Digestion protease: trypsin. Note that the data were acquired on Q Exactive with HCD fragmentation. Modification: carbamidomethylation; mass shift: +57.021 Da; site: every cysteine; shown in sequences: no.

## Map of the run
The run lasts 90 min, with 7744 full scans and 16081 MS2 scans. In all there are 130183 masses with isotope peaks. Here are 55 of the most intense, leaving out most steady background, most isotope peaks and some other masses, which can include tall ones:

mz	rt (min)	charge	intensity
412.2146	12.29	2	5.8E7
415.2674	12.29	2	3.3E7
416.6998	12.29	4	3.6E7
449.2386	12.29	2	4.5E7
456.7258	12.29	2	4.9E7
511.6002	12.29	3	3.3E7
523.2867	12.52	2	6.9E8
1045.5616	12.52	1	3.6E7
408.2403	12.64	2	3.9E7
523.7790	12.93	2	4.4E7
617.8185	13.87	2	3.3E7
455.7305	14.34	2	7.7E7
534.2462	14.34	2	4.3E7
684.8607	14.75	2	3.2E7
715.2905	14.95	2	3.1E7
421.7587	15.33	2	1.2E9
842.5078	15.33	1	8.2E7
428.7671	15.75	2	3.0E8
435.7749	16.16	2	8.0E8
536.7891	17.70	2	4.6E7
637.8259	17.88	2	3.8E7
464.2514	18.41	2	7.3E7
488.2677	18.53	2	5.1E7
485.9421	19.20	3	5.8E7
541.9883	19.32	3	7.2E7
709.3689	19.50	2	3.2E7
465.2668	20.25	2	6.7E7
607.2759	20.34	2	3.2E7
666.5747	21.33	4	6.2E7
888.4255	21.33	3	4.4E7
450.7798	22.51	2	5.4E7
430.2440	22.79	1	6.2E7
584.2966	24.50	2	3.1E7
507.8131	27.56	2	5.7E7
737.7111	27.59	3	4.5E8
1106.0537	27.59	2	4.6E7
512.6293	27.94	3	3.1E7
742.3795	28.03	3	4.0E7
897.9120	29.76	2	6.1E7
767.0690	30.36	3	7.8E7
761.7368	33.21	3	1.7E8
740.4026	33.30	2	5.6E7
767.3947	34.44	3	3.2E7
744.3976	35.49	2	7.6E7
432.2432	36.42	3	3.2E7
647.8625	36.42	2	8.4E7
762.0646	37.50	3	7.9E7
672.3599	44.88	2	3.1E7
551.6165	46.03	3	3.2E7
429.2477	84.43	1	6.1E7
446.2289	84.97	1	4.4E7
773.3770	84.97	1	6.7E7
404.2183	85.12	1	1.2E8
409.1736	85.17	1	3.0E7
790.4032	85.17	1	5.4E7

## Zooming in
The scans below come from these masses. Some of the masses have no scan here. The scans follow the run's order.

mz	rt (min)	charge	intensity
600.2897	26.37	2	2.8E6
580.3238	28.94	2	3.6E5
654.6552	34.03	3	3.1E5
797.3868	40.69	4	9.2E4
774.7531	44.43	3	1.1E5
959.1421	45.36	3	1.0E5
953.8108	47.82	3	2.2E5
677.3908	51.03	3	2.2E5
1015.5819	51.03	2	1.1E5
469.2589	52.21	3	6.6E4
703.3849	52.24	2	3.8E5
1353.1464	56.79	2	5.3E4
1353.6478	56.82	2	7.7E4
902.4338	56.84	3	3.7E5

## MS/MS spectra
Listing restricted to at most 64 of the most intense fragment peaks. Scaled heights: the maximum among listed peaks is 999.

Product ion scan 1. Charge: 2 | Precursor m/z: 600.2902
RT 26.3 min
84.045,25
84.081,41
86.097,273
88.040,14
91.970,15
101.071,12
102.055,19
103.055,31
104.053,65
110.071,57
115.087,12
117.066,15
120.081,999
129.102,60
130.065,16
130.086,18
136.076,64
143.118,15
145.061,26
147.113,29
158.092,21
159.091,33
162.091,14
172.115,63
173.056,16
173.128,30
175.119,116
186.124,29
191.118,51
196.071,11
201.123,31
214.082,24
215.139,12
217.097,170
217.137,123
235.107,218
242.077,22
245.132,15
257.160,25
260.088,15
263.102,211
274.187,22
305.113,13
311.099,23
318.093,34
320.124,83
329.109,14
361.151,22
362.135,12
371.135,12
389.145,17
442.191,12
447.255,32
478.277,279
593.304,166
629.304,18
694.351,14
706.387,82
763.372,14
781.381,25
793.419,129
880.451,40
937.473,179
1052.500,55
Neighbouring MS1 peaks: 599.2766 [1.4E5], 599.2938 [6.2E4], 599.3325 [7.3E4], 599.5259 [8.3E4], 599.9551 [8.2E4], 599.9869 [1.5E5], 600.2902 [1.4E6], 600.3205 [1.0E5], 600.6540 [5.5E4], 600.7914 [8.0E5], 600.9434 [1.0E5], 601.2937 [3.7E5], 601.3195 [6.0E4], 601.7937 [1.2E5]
Rank 1: FDGSSIDGFVR (prob. 99%)
Assigned peaks: y1 (175.12), y2 (274.19), y4 (478.28), y5 (593.30), y6 (706.39), y7 (793.42), y8 (880.45), y9 (937.47), y10 (1052.50), b2 (263.10), b3 (320.12), y1-NH3 (158.09), y2-NH3 (257.16), b4-H2O (389.15), a2 (235.11), int(GS-CO) (117.07), int(GS) (145.06), int(DG) (173.06), int(SI-CO) (173.13), int(SI) (201.12), int(DGS-H2O) (242.08), int(DGS) (260.09), Imm-L/I (86.10), Imm-D (88.04), Imm-F (120.08)

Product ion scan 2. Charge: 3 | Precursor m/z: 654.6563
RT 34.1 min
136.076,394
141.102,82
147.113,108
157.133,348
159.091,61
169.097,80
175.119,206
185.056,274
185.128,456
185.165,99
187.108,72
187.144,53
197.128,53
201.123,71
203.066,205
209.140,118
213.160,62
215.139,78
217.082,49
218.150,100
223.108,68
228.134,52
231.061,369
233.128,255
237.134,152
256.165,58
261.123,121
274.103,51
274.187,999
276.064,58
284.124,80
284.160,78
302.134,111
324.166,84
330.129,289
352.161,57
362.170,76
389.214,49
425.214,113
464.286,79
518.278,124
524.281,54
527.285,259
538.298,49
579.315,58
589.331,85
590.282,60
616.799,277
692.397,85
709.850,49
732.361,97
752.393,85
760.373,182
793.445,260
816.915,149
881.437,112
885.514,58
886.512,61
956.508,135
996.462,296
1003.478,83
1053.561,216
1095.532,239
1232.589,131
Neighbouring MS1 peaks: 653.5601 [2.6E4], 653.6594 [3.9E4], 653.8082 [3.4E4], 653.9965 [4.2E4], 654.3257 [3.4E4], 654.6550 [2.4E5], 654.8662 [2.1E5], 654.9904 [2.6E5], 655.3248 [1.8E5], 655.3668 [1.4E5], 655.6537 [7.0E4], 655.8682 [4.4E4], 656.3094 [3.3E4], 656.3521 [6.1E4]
Rank 1: DDVLTSVHVDEYSLDVR (prob. 99%)
Assigned peaks: y1 (175.12), y2 (274.19), y3 (389.21), y5 (589.33), y6 (752.39), y7 (881.44), y8 (996.46), y9 (1095.53), y10 (1232.59), y10++ (616.80), y12++ (709.85), y13++ (760.37), y14++ (816.92), b2 (231.06), b3 (330.13), a2 (203.07), a3 (302.13), int(SV-H2O) (169.10), int(VL-CO) (185.17), int(SV) (187.11), int(LT-CO) (187.14), int(LT-H2O) (197.13), int(SL) (201.12), int(VH-CO) (209.14), int(VL) (213.16), int(LT) (215.14), int(VH) (237.13), int(SVH) (324.17), int(HVD) (352.16), int(TSVH) (425.21), Imm-Y (136.08)

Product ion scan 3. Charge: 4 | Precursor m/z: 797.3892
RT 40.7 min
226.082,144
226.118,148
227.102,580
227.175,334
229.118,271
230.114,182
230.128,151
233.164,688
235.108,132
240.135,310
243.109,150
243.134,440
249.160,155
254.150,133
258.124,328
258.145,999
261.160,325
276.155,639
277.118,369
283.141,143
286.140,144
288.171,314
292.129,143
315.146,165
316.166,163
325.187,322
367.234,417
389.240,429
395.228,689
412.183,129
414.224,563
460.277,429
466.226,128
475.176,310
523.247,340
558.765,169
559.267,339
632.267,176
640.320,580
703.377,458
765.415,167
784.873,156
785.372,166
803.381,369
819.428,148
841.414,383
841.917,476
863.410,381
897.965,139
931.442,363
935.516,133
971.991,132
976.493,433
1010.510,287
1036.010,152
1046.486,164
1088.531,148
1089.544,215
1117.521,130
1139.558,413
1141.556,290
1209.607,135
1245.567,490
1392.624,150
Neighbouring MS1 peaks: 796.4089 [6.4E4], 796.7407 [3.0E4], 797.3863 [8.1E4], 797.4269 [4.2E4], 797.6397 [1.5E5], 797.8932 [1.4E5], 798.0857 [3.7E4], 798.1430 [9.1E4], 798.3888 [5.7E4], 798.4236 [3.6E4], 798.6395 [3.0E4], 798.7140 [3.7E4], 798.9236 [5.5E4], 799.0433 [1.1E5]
Rank 1: AWRPEYQNAEFILEDGKYICGWAIEK (prob. 99%)
Assigned peaks: y2 (276.16), y3 (389.24), y4 (460.28), y6 (703.38), y7 (863.41), y8 (976.49), y9 (1139.56), y13++ (784.87), y14++ (841.41), y15++ (897.97), y17++ (1036.01), b2 (258.12), b3 (414.22), b5 (640.32), b6 (803.38), b7 (931.44), b7++ (466.23), b8++ (523.25), b9++ (558.77), b10 (1245.57), b11 (1392.62), y2-H2O (258.15), b6-H2O (785.37), a2 (230.13), int(PE) (227.10), int(IL) (227.18), int(FI-CO) (233.16), int(QN) (243.11), int(LE) (243.13), int(FI) (261.16), int(EF) (277.12), int(YQ) (292.13), int(GWA) (315.15), int(CGWA) (475.18), int(PEYQN) (632.27), y14++ iso1 (841.92)

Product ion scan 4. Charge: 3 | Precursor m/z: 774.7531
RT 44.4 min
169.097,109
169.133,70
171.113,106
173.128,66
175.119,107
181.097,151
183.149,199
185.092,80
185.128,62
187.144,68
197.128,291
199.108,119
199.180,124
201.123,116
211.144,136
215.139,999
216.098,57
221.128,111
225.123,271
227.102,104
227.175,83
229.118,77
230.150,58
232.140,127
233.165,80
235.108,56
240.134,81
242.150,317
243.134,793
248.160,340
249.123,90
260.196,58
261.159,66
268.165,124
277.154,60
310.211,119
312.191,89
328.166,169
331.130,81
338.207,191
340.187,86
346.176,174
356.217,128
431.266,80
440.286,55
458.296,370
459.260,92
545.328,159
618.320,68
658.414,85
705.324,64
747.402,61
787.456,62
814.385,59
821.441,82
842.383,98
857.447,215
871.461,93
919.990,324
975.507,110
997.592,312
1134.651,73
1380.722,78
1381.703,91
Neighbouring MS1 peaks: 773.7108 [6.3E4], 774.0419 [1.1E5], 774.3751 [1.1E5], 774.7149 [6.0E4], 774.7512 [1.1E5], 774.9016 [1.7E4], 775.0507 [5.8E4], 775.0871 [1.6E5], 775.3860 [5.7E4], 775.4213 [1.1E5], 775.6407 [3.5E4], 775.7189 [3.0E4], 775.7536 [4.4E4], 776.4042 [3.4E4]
Rank 1: ELIQPTFIMDHPIEISPLTK (prob. 99%)
Assigned peaks: y2 (248.16), y4 (458.30), y5 (545.33), y6 (658.41), y7 (787.46), y9 (997.59), y10 (1134.65), y12 (1380.72), y13++ (747.40), y15++ (871.46), y16++ (919.99), b2 (243.13), b3 (356.22), y2-H2O (230.15), y4-H2O (440.29), y17-NH3++ (975.51), b2-H2O (225.12), b3-H2O (338.21), a2 (215.14), int(PT-CO) (171.11), int(IS-CO) (173.13), int(PT-H2O) (181.10), int(PI-CO) (183.15), int(SP) (185.09), int(PT) (199.11), int(LI-CO) (199.18), int(IS) (201.12), int(PI) (211.14), int(TF-CO) (221.13), int(LI) (227.18), int(FI-CO) (233.17), int(IQ) (242.15), int(TF) (249.12), int(FI) (261.16), int(PLT) (312.19), int(PTF-H2O) (328.17), int(PIE) (340.19), int(PTF) (346.18), int(PTFI) (459.26), int(PTFIMD) (705.32)

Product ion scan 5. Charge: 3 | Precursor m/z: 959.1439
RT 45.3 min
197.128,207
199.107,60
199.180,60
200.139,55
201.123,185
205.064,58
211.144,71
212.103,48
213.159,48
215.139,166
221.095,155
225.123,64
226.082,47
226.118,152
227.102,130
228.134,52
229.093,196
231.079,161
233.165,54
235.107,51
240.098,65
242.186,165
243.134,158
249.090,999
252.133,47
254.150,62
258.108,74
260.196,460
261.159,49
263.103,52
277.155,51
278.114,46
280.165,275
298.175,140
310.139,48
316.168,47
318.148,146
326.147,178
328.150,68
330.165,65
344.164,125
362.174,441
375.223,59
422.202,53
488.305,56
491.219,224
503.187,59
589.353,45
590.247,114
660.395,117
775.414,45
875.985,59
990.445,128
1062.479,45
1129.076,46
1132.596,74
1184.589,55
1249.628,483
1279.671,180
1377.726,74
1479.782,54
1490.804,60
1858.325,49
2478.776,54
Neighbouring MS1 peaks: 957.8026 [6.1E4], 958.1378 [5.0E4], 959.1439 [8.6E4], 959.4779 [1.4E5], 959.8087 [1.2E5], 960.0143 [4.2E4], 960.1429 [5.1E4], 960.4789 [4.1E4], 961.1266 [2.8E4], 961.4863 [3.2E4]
Rank 1: M[Oxidation]TLEQGGNYDFILKPETFDATLDLK (prob. 99%)
Assigned peaks: y2 (260.20), y3 (375.22), y4 (488.31), y5 (589.35), y6 (660.40), y7 (775.41), y11 (1249.63), y12 (1377.73), y13 (1490.80), y15++ (875.99), y20++ (1129.08), b2 (249.09), b3 (362.17), b4 (491.22), y2-H2O (242.19), y21-NH3++ (1184.59), b2-H2O (231.08), b3-CH4SO (298.18), b3-H2O (344.16), a2 (221.10), int(TL-H2O) (197.13), int(PE-CO) (199.11), int(TL) (215.14), int(LE-H2O) (225.12), int(PE) (227.10), int(GGN) (229.09), int(FI-CO) (233.17), int(DF-CO) (235.11), int(EQ-H2O) (240.10), int(LE) (243.13), int(EQ) (258.11), int(FI) (261.16), int(DF) (263.10), int(NY) (278.11), int(PET-H2O) (310.14), int(PET) (328.15), int(TLD) (330.17), int(PETFD) (590.25)

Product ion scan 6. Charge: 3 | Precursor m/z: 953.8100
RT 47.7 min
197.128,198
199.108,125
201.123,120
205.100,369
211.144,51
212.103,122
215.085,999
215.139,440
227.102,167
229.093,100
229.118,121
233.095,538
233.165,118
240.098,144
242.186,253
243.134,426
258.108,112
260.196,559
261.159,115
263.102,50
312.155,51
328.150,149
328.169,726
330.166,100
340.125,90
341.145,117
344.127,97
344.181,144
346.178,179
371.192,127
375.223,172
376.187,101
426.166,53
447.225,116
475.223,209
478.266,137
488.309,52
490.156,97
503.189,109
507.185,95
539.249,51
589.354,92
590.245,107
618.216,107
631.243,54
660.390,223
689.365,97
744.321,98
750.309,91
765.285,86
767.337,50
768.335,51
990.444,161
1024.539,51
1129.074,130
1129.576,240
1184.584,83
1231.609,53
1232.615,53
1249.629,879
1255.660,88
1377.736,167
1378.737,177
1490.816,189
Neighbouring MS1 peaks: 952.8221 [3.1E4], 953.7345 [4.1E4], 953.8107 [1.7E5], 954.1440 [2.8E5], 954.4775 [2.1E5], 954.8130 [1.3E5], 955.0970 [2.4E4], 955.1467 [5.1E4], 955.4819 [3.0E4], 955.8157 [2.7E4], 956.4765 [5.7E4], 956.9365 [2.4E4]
Compared with scan 5, this peptide measures about 16.00 Da lighter. Shared peaks include that scan's y3, y4, y5, y6, y11, y12, y13 and y20++. Moved by the same mass: scan 5's b2 to 233.10, b3 to 346.18, b4 to 475.22.
Rank 1: MTLEQGGNYDFILKPETFDATLDLK (prob. 99%)
Assigned peaks: y2 (260.20), y3 (375.22), y4 (488.31), y5 (589.35), y6 (660.39), y11 (1249.63), y12 (1377.74), y12++ (689.37), y13 (1490.82), y20++ (1129.07), b2 (233.10), b3 (346.18), b4 (475.22), y2-H2O (242.19), y11-H2O (1231.61), y11-NH3 (1232.62), y21-NH3++ (1184.58), b2-H2O (215.09), b3-H2O (328.17), a2 (205.10), a4 (447.23), int(TL-H2O) (197.13), int(PE-CO) (199.11), int(LD-CO) (201.12), int(TL) (215.14), int(PE) (227.10), int(GGN) (229.09), int(LD) (229.12), int(FI-CO) (233.17), int(EQ-H2O) (240.10), int(LE) (243.13), int(EQ) (258.11), int(FI) (261.16), int(DF) (263.10), int(TLD-H2O) (312.16), int(PET) (328.15), int(TLD) (330.17), int(TLE) (344.18), int(LEQ) (371.19), int(DFI) (376.19), int(YDF) (426.17), int(YDFI) (539.25), int(PETFD) (590.25), y20++ iso1 (1129.58), y12 iso1 (1378.74)

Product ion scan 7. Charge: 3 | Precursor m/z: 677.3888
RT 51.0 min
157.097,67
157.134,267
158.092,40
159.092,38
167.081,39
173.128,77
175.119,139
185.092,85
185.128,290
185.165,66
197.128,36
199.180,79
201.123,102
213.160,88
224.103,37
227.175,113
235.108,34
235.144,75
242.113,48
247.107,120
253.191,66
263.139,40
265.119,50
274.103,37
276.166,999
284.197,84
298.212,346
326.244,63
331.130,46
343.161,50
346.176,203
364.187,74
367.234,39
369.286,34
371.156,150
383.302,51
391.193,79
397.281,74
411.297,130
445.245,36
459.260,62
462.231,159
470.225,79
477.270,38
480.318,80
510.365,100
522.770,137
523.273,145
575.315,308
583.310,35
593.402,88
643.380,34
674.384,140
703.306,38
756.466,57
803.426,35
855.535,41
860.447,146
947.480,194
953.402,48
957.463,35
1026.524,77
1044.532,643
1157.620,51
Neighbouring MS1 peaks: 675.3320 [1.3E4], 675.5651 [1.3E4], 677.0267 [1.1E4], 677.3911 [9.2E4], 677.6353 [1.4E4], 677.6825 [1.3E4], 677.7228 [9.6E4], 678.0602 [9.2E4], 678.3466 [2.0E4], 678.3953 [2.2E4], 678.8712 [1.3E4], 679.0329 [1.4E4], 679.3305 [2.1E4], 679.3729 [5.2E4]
Rank 1: ALLLVYTVLPSGEVIADTR (prob. 99%)
Assigned peaks: y1 (175.12), y2 (276.17), y3 (391.19), y4 (462.23), y5 (575.32), y6 (674.38), y7 (803.43), y8 (860.45), y9 (947.48), y10 (1044.53), y10++ (522.77), y11 (1157.62), b2 (185.13), b3 (298.21), b4 (411.30), b5 (510.37), y1-NH3 (158.09), y10-H2O (1026.52), b7-H2O (756.47), b8-H2O (855.54), a2 (157.13), a4 (383.30), int(PS-CO) (157.10), int(PS-H2O) (167.08), int(TV-CO) (173.13), int(PS) (185.09), int(LV-CO) (185.17), int(LL-CO) (199.18), int(TV) (201.12), int(LV) (213.16), int(PSG-H2O) (224.10), int(LL) (227.18), int(VY-CO) (235.14), int(PSG) (242.11), int(YT-H2O) (247.11), int(VY) (263.14), int(YT) (265.12), int(SGE) (274.10), int(VIA) (284.20), int(LLV) (326.24), int(VYT-H2O) (346.18), int(VYT) (364.19), int(PSGE) (371.16), int(PSGEV) (470.23), int(LVYT) (477.27), int(PSGEVI) (583.31), y10++ iso1 (523.27)

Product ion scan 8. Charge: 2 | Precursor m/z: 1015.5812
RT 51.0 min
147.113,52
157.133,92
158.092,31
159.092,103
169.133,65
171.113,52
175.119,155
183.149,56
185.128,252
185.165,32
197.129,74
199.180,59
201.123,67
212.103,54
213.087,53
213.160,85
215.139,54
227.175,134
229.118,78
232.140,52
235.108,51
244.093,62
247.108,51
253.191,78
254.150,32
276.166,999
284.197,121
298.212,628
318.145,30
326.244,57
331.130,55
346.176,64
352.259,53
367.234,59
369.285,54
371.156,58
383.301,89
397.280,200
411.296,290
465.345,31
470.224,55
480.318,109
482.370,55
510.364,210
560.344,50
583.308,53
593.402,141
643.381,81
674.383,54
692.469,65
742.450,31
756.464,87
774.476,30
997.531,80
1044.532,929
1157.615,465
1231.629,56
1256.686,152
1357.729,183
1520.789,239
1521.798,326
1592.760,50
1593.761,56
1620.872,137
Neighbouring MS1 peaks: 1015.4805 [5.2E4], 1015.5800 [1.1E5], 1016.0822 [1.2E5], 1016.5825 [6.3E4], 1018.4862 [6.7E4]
The same neutral mass as scan 7, in a different charge state and at about the same time. The peaks in common include scan 7's b3, b4, b5, y1, y2, y6, y10 and y11.
Rank 1: ALLLVYTVLPSGEVIADTR (prob. 99%)
Assigned peaks: y1 (175.12), y2 (276.17), y6 (674.38), y10 (1044.53), y11 (1157.62), y12 (1256.69), y13 (1357.73), y14 (1520.79), b2 (185.13), b3 (298.21), b4 (411.30), b5 (510.36), b7 (774.48), y1-NH3 (158.09), b7-H2O (756.46), a2 (157.13), a4 (383.30), a5 (482.37), int(LV-CO) (185.17), int(LL-CO) (199.18), int(TV) (201.12), int(LV) (213.16), int(LL) (227.18), int(EV) (229.12), int(VIA) (284.20), int(LLV) (326.24), int(PSGE) (371.16), int(PSGEV) (470.22), int(PSGEVI) (583.31), y14 iso1 (1521.80)

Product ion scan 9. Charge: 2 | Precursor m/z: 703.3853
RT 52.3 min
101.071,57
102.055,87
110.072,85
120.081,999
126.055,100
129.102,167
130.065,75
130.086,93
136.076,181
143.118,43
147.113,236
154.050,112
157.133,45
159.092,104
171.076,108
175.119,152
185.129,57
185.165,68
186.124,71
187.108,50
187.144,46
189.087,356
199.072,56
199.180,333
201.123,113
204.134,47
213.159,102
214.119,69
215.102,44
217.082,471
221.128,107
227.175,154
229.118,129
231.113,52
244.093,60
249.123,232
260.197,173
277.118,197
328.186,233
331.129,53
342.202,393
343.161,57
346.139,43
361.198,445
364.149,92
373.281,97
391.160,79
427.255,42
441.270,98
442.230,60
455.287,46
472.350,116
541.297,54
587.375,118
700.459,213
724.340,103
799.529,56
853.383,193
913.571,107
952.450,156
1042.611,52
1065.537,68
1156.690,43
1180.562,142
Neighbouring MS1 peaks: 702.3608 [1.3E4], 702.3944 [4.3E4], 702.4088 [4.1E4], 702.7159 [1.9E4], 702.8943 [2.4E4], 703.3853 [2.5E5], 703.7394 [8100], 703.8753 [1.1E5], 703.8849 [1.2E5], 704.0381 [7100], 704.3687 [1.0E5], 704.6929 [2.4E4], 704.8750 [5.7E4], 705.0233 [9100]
Rank 1: SEFENVIDVILK (prob. 99%)
Assigned peaks: y1 (147.11), y2 (260.20), y3 (373.28), y4 (472.35), y5 (587.38), y6 (700.46), y7 (799.53), y8 (913.57), y9 (1042.61), b2 (217.08), b3 (364.15), y1-H2O (129.10), y1-NH3 (130.09), b2-H2O (199.07), b3-H2O (346.14), a2 (189.09), int(VID) (328.19), int(ENV) (343.16), int(FEN) (391.16), int(VIDV) (427.26), int(IDVI) (441.27), int(NVID) (442.23), Imm-E (102.06), Imm-F (120.08)

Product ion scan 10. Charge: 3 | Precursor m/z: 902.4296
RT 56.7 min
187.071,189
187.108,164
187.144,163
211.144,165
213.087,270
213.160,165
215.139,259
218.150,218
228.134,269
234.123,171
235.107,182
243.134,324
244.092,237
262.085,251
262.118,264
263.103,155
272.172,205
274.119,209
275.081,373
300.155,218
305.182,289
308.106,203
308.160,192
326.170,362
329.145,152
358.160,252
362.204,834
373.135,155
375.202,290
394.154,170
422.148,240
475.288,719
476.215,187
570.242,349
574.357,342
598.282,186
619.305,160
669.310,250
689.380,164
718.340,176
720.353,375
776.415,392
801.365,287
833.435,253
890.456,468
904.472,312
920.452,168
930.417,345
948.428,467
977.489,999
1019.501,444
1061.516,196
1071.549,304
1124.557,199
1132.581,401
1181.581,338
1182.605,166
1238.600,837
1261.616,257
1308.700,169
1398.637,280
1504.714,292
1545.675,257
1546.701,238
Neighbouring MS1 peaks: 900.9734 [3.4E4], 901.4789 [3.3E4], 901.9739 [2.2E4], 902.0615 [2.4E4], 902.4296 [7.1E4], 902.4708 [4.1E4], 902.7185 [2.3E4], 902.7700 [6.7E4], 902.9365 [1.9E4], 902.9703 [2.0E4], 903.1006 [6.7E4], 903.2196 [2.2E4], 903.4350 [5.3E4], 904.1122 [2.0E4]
Rank 1: ETLEDVNFIVFCGGFSNSDVLGSAK (prob. 99%)
Assigned peaks: y2 (218.15), y3 (305.18), y4 (362.20), y5 (475.29), y6 (574.36), y7 (689.38), y8 (776.42), y9 (890.46), y10 (977.49), y11 (1124.56), y12 (1181.58), y13 (1238.60), y14 (1398.64), b7 (801.37), b8 (948.43), b9 (1061.52), b2-H2O (213.09), b3-H2O (326.17), b5-H2O (570.24), b6-H2O (669.31), b8-H2O (930.42), int(TL-CO) (187.14), int(IV) (213.16), int(TL) (215.14), int(NF-CO) (234.12), int(FS) (235.11), int(LE) (243.13), int(NF) (262.12), int(CGG) (275.08), int(FC) (308.11), int(DVN) (329.15), int(LED) (358.16), int(NFI) (375.20), int(FCGG) (422.15), int(DVNF) (476.22)

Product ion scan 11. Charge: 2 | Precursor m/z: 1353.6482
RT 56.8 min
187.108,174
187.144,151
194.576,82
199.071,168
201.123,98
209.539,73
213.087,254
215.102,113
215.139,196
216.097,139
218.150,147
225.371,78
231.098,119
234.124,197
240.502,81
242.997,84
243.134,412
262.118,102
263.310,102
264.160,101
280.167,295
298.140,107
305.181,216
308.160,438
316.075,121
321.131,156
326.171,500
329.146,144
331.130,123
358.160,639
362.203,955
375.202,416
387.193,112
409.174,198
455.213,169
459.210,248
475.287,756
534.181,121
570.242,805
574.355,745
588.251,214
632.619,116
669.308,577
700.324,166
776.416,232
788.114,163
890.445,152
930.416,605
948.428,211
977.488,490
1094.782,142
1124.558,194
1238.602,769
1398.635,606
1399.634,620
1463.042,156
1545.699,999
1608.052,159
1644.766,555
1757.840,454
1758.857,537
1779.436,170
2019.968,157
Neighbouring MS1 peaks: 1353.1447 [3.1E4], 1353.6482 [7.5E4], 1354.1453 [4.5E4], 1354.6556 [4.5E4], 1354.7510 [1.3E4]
Rank 1: ETLEDVNFIVFCGGFSNSDVLGSAK picked at isotope +1 (prob. 99%)
Assigned peaks: y2 (218.15), y3 (305.18), y4 (362.20), y5 (475.29), y6 (574.36), y8 (776.42), y10 (977.49), y11 (1124.56), y13 (1238.60), y14 (1398.64), y15 (1545.70), y16 (1644.77), y17 (1757.84), b2 (231.10), b5 (588.25), b8 (948.43), y2-NH3 (201.12), b2-H2O (213.09), b3-H2O (326.17), b4-H2O (455.21), b5-H2O (570.24), b6-H2O (669.31), b8-H2O (930.42), int(DV-CO) (187.11), int(TL-CO) (187.14), int(DV) (215.10), int(TL) (215.14), int(GSA) (216.10), int(NF-CO) (234.12), int(LE) (243.13), int(NF) (262.12), int(DVN) (329.15), int(LED) (358.16), int(NFI) (375.20), int(TLED) (459.21), y14 iso1 (1399.63), y17 iso1 (1758.86)

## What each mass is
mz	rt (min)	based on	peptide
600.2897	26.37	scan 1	FDGSSIDGFVR
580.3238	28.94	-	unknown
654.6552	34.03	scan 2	DDVLTSVHVDEYSLDVR
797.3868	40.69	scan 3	AWRPEYQNAEFILEDGKYICGWAIEK
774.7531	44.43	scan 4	ELIQPTFIMDHPIEISPLTK
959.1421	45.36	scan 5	M[Oxidation]TLEQGGNYDFILKPETFDATLDLK
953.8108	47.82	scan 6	MTLEQGGNYDFILKPETFDATLDLK
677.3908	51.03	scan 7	ALLLVYTVLPSGEVIADTR
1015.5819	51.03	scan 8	ALLLVYTVLPSGEVIADTR
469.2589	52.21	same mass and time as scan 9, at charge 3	SEFENVIDVILK
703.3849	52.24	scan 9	SEFENVIDVILK
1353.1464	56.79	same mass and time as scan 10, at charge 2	ETLEDVNFIVFCGGFSNSDVLGSAK
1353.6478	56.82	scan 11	ETLEDVNFIVFCGGFSNSDVLGSAK picked at isotope +1
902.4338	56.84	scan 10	ETLEDVNFIVFCGGFSNSDVLGSAK